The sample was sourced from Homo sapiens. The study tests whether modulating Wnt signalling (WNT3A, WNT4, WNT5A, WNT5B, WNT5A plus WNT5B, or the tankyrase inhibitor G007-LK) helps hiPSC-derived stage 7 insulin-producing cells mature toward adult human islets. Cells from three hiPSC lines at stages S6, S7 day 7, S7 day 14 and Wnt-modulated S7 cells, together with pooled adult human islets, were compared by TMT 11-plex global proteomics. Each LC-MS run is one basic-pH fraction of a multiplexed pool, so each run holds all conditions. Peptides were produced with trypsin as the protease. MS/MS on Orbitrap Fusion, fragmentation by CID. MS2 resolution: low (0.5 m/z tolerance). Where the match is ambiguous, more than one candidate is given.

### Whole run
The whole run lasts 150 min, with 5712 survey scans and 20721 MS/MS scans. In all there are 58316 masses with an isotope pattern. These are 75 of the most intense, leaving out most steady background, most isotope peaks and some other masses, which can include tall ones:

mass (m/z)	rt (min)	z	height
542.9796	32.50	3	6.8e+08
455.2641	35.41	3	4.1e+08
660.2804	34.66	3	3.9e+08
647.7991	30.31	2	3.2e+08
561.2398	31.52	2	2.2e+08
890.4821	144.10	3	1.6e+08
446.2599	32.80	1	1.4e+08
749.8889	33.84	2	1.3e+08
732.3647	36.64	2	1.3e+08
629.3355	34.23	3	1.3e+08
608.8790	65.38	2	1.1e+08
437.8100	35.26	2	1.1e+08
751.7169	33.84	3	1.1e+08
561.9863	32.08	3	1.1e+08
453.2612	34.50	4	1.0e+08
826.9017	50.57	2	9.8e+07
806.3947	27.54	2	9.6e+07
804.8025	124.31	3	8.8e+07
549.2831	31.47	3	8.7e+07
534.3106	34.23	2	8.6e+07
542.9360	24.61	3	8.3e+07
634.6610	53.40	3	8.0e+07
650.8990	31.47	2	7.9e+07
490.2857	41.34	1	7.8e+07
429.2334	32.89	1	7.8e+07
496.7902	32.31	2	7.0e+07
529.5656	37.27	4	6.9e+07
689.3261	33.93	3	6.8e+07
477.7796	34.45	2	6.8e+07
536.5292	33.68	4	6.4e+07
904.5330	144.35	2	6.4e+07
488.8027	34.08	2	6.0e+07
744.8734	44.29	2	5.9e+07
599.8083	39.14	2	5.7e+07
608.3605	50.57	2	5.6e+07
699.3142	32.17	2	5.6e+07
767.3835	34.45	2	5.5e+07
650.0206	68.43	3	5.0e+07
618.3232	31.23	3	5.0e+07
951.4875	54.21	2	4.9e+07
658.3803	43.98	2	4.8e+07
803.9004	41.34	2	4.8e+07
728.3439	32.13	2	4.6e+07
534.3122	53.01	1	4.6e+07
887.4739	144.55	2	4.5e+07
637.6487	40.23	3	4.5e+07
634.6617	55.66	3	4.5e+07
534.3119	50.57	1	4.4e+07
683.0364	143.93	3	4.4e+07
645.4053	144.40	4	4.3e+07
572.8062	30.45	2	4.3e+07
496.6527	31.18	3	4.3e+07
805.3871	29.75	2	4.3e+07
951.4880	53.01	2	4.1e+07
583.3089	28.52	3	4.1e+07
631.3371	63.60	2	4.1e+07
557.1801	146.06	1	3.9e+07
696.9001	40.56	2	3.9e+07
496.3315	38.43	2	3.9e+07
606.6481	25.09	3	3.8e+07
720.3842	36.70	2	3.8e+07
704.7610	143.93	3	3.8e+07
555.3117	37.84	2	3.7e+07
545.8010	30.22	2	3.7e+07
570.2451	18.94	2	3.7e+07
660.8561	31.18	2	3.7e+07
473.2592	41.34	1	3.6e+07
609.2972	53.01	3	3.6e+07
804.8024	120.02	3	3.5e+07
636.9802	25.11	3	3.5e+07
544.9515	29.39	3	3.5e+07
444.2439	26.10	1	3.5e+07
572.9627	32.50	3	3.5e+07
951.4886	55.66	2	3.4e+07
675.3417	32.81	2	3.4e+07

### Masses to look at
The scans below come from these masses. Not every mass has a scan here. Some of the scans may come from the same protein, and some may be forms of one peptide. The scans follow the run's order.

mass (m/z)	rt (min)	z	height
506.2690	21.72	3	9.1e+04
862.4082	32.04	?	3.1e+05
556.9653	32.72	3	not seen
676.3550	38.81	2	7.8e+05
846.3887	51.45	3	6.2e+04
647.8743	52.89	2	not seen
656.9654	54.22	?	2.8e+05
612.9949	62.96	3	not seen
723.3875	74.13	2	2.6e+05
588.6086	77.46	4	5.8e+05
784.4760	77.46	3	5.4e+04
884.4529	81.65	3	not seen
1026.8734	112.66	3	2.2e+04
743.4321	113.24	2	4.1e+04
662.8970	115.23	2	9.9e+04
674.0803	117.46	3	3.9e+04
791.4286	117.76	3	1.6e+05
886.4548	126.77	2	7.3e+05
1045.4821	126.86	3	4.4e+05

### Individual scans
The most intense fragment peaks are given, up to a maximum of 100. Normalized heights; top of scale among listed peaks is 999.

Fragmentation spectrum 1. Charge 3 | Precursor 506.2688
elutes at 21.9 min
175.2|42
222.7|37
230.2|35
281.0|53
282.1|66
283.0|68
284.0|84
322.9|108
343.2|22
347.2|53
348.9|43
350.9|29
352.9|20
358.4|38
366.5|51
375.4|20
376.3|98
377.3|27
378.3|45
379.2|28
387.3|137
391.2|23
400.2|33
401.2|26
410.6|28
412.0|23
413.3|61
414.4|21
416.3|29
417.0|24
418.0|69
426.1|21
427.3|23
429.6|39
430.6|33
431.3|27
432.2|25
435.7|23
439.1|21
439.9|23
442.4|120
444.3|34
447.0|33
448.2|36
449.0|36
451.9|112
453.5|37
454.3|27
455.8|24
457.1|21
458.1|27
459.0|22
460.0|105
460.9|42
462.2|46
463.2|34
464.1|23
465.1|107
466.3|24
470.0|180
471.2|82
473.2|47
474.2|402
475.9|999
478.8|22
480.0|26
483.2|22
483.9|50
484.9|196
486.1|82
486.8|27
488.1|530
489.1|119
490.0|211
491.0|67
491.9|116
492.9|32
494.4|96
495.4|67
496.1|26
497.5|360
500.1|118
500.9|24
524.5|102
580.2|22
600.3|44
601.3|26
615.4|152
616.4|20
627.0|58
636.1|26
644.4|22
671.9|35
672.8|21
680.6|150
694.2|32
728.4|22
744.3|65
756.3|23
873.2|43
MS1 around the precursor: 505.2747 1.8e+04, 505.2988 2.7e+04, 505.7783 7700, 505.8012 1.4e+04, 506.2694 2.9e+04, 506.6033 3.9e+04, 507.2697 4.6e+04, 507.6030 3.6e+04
Sequence: (tmt)-QQEEEAERLR (strong)
Peak annotations: 615.4 b3 or b8^2, 387.3 y6^2 or y9^3, 451.9 y7^2, 322.9 y5^2, 744.3 b4, 175.2 y1, 358.4 b1, 444.3 y3, 644.4 y5

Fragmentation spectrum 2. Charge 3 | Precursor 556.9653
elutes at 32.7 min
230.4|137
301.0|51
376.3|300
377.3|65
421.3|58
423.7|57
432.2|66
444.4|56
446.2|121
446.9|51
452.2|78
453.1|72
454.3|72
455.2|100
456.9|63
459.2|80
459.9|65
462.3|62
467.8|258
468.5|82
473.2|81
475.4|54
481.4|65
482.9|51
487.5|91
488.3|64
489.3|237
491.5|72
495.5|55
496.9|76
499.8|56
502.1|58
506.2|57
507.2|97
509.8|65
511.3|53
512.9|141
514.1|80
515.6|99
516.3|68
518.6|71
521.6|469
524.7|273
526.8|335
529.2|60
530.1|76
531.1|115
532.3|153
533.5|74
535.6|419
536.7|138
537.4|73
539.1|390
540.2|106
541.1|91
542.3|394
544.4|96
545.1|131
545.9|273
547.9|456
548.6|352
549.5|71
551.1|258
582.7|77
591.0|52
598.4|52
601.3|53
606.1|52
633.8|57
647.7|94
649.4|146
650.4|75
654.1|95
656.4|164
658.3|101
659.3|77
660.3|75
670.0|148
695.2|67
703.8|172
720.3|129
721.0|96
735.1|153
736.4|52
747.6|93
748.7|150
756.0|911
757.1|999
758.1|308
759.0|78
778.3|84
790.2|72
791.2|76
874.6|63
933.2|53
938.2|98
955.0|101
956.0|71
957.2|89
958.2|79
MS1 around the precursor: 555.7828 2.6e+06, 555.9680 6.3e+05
Sequence: (tmt)-TMSGEREC(cam)LK(tmt) (strong)
Peak annotations: 376.3 y1, 467.8 y5^2, 551.1 prec-H2O^3, 489.3 y2, 532.3 y6^2, 735.1 b5, 670.0 y9^2, 649.4 y3, 446.2 b6^2, 647.7 b9^2, 778.3 y4, 650.4 y3 13C, 377.3 y1 13C, 462.3 b2

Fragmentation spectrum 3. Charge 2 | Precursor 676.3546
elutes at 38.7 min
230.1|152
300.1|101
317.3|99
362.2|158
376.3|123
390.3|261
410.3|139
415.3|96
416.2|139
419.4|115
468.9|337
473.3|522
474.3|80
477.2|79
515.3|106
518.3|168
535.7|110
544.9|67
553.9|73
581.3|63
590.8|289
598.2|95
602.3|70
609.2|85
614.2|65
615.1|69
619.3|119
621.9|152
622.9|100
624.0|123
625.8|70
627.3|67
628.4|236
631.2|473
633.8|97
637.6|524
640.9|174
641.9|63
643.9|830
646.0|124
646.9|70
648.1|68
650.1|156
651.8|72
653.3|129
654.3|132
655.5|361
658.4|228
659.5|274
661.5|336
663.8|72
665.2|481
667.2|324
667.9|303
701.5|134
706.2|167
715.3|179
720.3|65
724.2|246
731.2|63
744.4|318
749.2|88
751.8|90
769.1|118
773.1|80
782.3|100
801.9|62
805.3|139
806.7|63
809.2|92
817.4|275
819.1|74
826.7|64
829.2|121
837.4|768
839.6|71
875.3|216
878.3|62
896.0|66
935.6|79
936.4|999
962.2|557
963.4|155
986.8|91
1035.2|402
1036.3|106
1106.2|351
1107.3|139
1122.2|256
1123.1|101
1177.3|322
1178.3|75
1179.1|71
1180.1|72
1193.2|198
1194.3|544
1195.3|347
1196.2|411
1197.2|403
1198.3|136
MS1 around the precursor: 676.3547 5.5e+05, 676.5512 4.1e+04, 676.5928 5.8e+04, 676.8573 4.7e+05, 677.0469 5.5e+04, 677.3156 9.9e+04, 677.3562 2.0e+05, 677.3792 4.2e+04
Sequence: (tmt)-C(cam)SC(cam)SLVVAAR (very strong)
Peak annotations: 936.4 b6, 837.4 b5, 962.2 y9, 1035.2 b7, 1106.2 b8, 667.2 prec-H2O^2, 1177.3 b9, 390.3 b1, 724.2 b4, 628.4 y6, 875.3 y8, 715.3 y7, 706.2 b4-H2O, 362.2 a1, 963.4 y9 13C, 1107.3 b8 13C, 416.2 y4, 1036.3 b7 13C, 515.3 y5, 317.3 y3, 609.2 a3, 477.2 b2, 1178.3 b9 13C, 819.1 b5-H2O

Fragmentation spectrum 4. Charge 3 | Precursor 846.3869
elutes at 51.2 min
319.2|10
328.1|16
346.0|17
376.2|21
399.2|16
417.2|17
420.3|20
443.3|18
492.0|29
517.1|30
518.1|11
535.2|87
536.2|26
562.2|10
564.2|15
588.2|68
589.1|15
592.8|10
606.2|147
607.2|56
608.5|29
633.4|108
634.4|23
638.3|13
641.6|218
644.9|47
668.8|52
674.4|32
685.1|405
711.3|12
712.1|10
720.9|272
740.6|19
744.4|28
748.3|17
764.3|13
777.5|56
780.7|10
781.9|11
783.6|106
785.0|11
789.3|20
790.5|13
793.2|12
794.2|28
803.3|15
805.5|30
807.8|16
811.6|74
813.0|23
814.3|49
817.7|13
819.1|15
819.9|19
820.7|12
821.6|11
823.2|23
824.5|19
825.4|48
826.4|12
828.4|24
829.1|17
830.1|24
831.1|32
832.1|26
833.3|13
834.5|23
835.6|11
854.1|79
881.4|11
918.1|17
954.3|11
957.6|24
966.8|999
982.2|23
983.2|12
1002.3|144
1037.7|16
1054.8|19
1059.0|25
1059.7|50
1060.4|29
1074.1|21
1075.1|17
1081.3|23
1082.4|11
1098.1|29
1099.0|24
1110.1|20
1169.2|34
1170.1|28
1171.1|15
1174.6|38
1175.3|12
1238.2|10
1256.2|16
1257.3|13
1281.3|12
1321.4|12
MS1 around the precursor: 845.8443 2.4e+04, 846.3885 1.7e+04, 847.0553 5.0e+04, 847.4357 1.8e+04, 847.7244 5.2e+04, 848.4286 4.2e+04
Sequence: (ac)-M(ox)ETDAPQPGLASPDSPHDPC(cam)K(tmt) (very strong)
Peak annotations: 966.8 y16^2, 685.1 y10^2, 641.6 y9^2, 606.2 b5, 1002.3 y17^2, 633.4 y3, 783.6 y20^3, 535.2 b4, 854.1 y14^2, 588.2 b5-H2O, 607.2 b5 13C, 1059.7 y18^2, 814.3 b7-NH3, 1174.6 y20^2, 805.5 y13^2, 517.1 b4-H2O, 634.4 y3 13C, 376.2 y1, 589.1 b5-H2O 13C, 518.1 b4-H2O 13C

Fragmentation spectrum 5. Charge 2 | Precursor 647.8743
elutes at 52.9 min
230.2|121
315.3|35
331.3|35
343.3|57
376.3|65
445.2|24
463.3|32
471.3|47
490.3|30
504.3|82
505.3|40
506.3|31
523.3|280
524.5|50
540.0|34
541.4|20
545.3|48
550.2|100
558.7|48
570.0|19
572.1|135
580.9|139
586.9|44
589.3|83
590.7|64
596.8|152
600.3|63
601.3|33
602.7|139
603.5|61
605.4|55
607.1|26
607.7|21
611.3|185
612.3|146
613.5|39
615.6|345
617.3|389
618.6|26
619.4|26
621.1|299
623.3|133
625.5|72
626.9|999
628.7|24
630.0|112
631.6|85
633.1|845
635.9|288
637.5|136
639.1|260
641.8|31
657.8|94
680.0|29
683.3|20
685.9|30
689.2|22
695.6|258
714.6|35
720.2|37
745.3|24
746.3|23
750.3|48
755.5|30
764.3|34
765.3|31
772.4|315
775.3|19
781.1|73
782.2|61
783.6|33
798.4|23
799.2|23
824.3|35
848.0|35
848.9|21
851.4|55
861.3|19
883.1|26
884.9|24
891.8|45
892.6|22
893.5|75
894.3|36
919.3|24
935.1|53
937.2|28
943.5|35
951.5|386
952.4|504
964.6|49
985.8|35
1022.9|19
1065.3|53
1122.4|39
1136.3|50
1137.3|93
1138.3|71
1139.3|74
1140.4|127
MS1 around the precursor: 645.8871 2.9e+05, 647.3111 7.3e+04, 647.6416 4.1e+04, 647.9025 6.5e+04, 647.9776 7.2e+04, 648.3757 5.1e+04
Sequence: (tmt)-IQEGDFK(tmt) (weak)
Peak annotations: 952.4 y6, 772.4 b5, 523.3 y2, 639.1 prec-H2O^2, 695.6 y4, 376.3 y1, 600.3 b3, 343.3 b1, 524.5 y2 13C, 471.3 b2, 315.3 a1, 601.3 b3 13C, 755.5 b5-NH3

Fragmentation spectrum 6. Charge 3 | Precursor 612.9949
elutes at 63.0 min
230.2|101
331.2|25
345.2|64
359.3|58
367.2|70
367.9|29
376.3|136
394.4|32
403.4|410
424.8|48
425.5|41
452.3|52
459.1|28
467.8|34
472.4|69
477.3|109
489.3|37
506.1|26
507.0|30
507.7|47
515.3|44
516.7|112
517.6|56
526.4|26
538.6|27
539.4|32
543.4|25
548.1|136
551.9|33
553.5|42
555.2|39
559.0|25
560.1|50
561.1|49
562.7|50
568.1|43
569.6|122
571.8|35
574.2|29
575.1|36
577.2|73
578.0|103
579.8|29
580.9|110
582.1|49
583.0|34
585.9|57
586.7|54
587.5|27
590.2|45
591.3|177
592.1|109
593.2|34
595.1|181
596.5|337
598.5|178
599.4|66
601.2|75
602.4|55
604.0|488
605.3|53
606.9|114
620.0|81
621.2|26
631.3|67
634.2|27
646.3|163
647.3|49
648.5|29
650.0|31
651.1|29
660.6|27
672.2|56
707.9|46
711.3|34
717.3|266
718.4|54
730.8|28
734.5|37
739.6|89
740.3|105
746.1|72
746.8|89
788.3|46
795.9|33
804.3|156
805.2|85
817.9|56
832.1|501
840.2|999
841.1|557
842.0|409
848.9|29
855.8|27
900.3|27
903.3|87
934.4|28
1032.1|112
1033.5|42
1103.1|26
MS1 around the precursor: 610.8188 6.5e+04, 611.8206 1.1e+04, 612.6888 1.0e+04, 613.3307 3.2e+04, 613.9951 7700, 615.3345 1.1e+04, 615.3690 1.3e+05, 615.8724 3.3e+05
Sequence: (tmt)-EGTEAWEAAMK(tmt)R (very strong)
Peak annotations: 832.1 b11^2, 403.4 y5^2, 596.5 y8^2, 717.3 b5, 646.3 b4, 606.9 prec-H2O^3, 516.7 b7^2, 740.3 y11^2, 903.3 b6, 718.4 b5 13C, 647.3 b4 13C, 489.3 a3, 734.5 y4, 934.4 y6, 331.2 a1

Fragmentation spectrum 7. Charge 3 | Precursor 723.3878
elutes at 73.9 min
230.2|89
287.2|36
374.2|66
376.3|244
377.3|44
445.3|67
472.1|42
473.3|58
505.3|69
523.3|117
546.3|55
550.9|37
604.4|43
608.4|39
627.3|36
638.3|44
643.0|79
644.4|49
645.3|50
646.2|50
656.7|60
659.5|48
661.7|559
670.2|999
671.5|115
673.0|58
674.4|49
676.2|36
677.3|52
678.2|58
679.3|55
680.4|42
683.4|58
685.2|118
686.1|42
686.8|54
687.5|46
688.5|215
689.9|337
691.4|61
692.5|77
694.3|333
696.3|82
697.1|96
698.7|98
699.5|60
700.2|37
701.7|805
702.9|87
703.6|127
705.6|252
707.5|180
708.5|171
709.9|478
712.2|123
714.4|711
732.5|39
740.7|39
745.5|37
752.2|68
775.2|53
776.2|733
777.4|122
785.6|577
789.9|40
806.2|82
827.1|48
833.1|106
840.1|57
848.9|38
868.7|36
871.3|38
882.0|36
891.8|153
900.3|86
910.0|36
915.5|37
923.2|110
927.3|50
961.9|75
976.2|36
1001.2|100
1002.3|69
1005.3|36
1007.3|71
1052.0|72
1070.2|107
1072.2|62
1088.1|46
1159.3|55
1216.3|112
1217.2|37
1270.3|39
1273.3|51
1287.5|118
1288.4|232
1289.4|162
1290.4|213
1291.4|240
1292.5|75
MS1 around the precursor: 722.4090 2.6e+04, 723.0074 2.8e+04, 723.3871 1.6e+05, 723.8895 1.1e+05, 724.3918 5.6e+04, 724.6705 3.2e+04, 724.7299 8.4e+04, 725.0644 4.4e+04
Sequence: unknown

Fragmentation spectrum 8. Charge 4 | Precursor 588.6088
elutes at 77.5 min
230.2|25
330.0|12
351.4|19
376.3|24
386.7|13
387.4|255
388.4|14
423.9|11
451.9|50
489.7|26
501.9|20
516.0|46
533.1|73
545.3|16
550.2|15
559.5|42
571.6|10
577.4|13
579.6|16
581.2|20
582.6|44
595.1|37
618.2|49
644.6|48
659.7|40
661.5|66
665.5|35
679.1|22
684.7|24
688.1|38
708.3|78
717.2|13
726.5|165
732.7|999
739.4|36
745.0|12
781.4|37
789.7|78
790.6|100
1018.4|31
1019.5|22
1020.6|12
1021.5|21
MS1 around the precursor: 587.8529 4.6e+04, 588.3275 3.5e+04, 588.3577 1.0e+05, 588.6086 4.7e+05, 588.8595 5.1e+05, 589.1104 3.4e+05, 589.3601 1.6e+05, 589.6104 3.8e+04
Sequence: (tmt)-AK(tmt)DEQSAVSMLK(tmt)K(tmt) (very strong)
Peak annotations: 387.4 b3^2, 661.5 y8^2, 451.9 b4^2, 618.2 y7^2, 644.6 b8^2, 516.0 b5^2, 582.6 y6^2, 688.1 b9^2, 595.1 b7^2, 376.3 y1

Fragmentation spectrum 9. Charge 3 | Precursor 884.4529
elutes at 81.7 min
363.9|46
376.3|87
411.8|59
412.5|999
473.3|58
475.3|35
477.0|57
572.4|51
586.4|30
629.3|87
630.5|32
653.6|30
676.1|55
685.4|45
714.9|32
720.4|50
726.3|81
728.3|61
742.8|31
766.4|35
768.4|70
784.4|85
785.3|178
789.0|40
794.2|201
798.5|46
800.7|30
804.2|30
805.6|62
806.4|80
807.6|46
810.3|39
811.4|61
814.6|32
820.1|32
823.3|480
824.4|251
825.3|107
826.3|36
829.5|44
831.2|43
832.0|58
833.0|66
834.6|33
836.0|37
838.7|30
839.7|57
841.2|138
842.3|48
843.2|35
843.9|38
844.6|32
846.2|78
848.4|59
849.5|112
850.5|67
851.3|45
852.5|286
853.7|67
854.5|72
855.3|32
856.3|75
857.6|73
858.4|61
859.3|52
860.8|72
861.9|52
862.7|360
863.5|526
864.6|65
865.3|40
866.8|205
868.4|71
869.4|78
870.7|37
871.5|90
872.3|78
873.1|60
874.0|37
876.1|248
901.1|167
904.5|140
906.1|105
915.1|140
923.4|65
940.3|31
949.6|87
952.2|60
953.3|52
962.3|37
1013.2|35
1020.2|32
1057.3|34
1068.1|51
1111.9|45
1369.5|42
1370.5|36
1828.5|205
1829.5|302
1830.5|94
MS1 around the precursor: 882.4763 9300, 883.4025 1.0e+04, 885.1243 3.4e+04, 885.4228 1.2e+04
Sequence: (ac)-AEPLK(tmt)EEDGEDGSAEPPGPVK(tmt) (very strong)
Peak annotations: 412.5 y6^2, 823.3 y6, 824.4 y6 13C, 1828.5 b15, 915.1 b15^2, 376.3 y1, 629.3 y4, 726.3 y5, 572.4 y3, 685.4 b10^2, 1369.5 b10, 810.3 b5, 1370.5 b10 13C, 475.3 y2, 630.5 y4 13C, 742.8 b11^2

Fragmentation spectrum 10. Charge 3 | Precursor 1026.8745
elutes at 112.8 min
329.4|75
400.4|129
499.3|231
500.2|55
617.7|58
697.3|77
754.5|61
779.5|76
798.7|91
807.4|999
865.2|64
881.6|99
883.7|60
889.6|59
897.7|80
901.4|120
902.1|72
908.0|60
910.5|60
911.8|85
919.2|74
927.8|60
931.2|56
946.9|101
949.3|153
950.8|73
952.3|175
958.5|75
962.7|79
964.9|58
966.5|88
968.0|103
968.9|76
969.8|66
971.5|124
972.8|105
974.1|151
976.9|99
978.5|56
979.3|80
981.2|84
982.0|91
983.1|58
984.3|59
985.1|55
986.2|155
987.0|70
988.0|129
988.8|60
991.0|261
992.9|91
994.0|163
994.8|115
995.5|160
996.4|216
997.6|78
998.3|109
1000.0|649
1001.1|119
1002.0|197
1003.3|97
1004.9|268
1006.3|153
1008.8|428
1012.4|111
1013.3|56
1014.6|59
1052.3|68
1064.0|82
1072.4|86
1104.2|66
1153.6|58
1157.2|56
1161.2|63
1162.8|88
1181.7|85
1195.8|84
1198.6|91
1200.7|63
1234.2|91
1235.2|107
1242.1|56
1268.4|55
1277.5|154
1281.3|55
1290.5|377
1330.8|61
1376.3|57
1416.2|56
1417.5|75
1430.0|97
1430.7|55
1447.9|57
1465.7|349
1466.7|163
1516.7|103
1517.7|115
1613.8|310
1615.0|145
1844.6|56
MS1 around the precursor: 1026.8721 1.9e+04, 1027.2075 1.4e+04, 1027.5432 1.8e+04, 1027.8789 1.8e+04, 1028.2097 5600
Sequence: (tmt)-VAVPTGPTPLDSTPPGGAPHPLTGQEEAR (very strong)
Peak annotations: 807.4 y16^2, 1290.5 y26^2, 1465.7 b13, 1613.8 y16, 499.3 b3, 1466.7 b13 13C, 1277.5 b11, 1615.0 y16 13C, 400.4 b2, 971.5 b19^2, 901.4 y18^2, 1517.7 y15 13C, 1516.7 y15, 1162.8 b10 or y23^2, 1195.8 b23^2, 1064.0 y21^2, 697.3 b5, 1417.5 b27^2, 754.5 b6, 617.7 y11^2, 1447.9 b13-H2O, 1242.1 y25^2, 500.2 b3 13C

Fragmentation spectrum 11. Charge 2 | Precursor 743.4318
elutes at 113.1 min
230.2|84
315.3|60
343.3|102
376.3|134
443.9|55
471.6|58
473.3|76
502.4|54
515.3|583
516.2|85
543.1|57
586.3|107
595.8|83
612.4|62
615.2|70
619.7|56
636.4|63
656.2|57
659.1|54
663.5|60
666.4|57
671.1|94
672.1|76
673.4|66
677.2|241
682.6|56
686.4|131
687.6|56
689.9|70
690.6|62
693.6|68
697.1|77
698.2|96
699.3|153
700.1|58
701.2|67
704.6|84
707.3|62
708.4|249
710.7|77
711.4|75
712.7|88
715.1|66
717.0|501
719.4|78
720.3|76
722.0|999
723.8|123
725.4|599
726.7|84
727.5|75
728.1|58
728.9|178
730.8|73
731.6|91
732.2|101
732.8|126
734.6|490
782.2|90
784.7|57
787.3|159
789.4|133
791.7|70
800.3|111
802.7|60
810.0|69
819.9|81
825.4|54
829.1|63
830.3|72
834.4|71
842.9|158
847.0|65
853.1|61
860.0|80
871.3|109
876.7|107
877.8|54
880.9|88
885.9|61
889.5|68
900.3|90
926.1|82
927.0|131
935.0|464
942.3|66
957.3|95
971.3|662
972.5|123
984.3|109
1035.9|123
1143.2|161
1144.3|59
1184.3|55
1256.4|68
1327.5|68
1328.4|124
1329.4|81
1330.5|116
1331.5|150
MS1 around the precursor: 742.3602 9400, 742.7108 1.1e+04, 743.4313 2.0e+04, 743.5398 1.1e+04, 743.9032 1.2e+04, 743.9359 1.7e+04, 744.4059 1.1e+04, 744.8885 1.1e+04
Sequence: (tmt)-LGDAITALQQAR (very strong)
Peak annotations: 971.3 y9, 515.3 b3, 734.6 prec-H2O^2, 787.3 y7, 699.3 b5, 686.4 y6, 972.5 y9 13C, 800.3 b6, 984.3 b8, 871.3 b7, 586.3 b4, 343.3 b1, 900.3 y8, 516.2 b3 13C, 615.2 y5, 315.3 a1, 700.1 b5 13C, 687.6 y6 13C

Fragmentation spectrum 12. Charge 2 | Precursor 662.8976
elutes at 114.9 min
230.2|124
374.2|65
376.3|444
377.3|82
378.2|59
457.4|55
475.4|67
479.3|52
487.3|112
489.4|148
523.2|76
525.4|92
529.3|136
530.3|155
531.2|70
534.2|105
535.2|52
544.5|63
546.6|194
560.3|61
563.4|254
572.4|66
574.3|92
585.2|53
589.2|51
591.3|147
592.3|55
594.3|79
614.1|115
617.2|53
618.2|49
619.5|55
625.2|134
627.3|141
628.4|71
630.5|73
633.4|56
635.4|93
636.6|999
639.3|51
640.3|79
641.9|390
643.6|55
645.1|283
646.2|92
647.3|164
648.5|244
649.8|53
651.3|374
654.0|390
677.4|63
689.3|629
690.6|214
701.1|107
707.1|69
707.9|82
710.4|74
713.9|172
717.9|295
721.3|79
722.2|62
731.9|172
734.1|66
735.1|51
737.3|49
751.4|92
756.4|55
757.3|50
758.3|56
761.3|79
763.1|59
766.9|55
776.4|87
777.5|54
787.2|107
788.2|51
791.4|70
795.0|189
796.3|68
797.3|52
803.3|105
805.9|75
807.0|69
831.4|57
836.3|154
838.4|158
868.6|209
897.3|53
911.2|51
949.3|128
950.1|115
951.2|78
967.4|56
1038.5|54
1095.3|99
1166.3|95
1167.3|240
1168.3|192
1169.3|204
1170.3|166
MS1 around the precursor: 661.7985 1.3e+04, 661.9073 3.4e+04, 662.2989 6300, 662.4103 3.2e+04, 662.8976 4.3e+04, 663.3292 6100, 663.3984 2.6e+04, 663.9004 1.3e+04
Sequence: (tmt)-GSLSDFLK(tmt) (very strong)
Peak annotations: 636.6 y3, 689.3 b5, 376.3 y1, 654.0 prec-H2O^2, 838.4 y5, 836.3 b6, 489.4 y2, 487.3 b3, 574.3 b4, 751.4 y4, 377.3 y1 13C, 374.2 b2, 619.5 y3-NH3, 1038.5 y7

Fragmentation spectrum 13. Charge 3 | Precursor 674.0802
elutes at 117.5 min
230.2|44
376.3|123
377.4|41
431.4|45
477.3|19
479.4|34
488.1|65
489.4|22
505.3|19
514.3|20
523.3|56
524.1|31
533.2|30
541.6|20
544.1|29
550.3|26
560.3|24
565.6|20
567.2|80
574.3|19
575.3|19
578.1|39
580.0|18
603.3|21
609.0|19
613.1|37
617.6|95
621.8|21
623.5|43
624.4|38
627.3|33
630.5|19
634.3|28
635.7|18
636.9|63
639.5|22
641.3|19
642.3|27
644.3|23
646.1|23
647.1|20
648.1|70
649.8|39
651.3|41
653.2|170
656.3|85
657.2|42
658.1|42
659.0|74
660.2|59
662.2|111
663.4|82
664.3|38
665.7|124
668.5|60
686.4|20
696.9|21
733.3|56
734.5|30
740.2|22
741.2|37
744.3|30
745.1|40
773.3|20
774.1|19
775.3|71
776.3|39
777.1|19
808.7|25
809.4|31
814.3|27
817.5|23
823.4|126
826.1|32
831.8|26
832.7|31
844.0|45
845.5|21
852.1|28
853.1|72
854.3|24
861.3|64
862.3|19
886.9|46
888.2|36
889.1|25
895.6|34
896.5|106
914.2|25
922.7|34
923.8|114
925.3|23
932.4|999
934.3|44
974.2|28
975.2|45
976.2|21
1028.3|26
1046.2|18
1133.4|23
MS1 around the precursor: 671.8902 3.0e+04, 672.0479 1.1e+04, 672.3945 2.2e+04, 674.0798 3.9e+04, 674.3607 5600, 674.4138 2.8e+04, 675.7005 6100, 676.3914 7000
Sequence: (tmt)-SSEELLSALQK(tmt)K(tmt) (very strong)
Peak annotations: 823.4 b11^2, 376.3 y1, 662.2 b4, 567.2 y6^2, 775.3 b5, 377.4 y1 13C, 776.3 b5 13C, 533.2 b3

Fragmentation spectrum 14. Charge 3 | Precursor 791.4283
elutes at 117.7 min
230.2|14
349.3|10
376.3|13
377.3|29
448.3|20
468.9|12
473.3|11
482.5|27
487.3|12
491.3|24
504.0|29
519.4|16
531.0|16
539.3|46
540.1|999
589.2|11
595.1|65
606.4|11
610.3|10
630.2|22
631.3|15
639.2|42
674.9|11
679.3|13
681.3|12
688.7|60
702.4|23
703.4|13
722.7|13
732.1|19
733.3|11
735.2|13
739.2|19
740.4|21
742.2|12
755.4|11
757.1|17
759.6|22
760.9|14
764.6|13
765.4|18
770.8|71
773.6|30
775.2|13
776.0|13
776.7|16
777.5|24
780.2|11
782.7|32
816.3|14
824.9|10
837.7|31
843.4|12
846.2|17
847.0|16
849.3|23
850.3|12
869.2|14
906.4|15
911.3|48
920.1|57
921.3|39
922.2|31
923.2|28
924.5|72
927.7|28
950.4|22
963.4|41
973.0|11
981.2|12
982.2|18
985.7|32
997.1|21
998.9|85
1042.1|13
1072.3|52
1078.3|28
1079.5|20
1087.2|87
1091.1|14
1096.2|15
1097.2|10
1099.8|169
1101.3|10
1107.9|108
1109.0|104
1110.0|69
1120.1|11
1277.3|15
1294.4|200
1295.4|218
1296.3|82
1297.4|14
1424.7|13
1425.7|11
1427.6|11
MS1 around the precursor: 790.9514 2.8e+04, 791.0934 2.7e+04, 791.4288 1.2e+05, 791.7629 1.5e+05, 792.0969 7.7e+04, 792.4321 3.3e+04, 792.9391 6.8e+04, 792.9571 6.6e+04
Sequence: (tmt)-FAASK(tmt)DPTVSQTFMLDR (very strong)
Peak annotations: 1294.4 y11, 1099.8 b16^2, 998.9 y16^2, 920.1 b13^2, 963.4 b5, 985.7 b14^2, 377.3 b1, 927.7 y14^2, 448.3 b2

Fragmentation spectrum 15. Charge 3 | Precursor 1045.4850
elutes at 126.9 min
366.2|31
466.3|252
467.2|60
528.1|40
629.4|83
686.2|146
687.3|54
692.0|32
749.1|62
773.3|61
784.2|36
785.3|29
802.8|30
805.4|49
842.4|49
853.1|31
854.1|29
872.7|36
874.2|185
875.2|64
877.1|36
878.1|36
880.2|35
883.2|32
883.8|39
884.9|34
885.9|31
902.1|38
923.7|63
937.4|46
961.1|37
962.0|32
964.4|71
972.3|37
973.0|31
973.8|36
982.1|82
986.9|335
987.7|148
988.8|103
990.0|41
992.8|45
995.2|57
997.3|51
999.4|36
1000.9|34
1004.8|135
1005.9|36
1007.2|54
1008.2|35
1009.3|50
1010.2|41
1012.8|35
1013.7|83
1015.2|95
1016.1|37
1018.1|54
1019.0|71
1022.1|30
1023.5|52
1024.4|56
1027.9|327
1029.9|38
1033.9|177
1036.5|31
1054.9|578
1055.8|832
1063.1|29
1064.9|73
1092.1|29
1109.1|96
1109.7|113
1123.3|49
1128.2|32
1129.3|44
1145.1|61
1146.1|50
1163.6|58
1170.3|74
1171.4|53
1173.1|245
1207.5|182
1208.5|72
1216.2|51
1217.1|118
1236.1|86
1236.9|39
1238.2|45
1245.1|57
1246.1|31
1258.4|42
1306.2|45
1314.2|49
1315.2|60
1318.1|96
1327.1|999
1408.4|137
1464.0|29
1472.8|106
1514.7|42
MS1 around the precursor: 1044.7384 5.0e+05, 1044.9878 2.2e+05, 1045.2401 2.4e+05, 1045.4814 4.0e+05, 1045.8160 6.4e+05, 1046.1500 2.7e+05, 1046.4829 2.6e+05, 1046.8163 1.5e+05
Sequence: unknown

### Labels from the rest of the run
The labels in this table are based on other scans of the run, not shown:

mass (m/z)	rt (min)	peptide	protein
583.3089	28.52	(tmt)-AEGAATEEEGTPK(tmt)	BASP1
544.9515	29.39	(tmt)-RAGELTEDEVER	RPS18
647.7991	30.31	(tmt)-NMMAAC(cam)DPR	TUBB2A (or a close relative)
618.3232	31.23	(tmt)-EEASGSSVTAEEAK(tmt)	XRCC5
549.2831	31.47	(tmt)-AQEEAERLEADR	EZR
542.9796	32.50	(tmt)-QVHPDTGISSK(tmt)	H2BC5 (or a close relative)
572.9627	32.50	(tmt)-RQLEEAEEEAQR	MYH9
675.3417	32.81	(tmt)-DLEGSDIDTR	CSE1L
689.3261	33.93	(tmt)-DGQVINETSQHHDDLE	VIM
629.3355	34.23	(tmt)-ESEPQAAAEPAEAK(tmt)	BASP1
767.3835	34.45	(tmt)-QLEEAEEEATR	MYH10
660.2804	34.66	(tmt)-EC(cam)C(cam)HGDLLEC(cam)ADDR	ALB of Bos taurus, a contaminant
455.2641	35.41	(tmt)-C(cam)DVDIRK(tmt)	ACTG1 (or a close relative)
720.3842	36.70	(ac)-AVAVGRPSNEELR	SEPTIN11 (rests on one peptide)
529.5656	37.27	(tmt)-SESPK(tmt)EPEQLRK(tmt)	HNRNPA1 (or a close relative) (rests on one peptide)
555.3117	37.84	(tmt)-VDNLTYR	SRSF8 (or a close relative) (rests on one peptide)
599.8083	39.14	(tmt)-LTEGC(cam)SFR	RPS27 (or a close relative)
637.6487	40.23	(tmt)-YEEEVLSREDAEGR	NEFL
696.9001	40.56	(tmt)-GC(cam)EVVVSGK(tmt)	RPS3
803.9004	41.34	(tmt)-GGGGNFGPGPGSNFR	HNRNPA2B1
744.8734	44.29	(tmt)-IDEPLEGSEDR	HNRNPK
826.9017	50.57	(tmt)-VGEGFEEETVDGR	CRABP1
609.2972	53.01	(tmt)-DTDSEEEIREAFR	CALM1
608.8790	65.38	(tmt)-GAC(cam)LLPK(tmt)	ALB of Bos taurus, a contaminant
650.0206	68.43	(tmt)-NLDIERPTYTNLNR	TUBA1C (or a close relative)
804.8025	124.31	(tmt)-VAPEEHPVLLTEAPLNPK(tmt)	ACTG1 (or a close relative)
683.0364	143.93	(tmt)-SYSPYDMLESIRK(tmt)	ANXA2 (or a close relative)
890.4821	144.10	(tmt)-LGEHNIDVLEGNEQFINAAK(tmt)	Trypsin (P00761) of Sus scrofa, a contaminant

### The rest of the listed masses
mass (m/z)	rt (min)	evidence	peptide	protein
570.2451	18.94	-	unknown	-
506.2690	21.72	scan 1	(tmt)-QQEEEAERLR	MYO6
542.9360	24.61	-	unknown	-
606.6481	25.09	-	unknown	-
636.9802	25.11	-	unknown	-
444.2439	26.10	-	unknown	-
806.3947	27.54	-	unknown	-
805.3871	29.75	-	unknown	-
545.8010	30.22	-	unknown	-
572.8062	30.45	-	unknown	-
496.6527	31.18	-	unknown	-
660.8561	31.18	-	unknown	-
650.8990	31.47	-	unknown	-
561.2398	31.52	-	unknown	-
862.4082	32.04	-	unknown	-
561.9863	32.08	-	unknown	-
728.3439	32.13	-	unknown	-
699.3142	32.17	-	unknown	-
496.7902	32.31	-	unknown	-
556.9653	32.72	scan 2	(tmt)-TMSGEREC(cam)LK(tmt)	PSMD2
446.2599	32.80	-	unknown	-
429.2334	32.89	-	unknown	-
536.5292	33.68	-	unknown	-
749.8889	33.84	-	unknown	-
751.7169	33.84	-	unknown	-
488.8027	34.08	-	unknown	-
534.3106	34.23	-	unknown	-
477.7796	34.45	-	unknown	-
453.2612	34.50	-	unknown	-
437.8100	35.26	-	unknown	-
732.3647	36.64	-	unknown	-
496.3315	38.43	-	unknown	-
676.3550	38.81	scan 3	(tmt)-C(cam)SC(cam)SLVVAAR	GTF3C4
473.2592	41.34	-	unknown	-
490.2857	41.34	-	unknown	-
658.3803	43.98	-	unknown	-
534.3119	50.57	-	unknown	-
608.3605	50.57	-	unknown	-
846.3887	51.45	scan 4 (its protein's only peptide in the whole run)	(ac)-M(ox)ETDAPQPGLASPDSPHDPC(cam)K(tmt)	MSI1 (rests on one peptide)
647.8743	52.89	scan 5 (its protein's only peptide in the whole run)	(tmt)-IQEGDFK(tmt) (uncertain)	LRRN1, if the peptide is right (rests on one peptide)
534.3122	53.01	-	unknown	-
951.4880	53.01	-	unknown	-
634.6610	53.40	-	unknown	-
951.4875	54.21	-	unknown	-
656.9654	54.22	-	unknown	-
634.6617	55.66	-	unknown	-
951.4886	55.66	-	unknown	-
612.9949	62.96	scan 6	(tmt)-EGTEAWEAAMK(tmt)R	DYNC1H1
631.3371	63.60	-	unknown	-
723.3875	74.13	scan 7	unknown	-
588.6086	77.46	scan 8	(tmt)-AK(tmt)DEQSAVSMLK(tmt)K(tmt)	SPTBN1
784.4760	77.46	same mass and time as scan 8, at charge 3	(tmt)-AK(tmt)DEQSAVSMLK(tmt)K(tmt)	SPTBN1
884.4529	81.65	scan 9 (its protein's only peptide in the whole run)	(ac)-AEPLK(tmt)EEDGEDGSAEPPGPVK(tmt)	MAPK7 (rests on one peptide)
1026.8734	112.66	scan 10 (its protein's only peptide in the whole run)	(tmt)-VAVPTGPTPLDSTPPGGAPHPLTGQEEAR	USP19 (rests on one peptide)
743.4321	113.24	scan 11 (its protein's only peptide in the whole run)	(tmt)-LGDAITALQQAR	TTC21B (rests on one peptide)
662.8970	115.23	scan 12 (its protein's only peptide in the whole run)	(tmt)-GSLSDFLK(tmt)	ACVR2A (rests on one peptide)
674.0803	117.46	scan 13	(tmt)-SSEELLSALQK(tmt)K(tmt)	MYO6
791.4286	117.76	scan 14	(tmt)-FAASK(tmt)DPTVSQTFMLDR	GTF3C4
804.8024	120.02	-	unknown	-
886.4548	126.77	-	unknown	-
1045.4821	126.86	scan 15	unknown	-
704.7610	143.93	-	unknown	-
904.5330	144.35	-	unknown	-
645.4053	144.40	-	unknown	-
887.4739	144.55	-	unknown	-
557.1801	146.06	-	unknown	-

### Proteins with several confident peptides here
- Scans 1 and 13: 2 peptides of Unconventional myosin-VI (MYO6, Q9UM54). These scans cover residues 905-916 and 918-927 of its 1294 residues.
- Scans 3 and 14: 2 peptides of General transcription factor 3C polypeptide 4 (GTF3C4, Q9UKN8). These scans cover residues 133-149 and 386-395 of its 822 residues.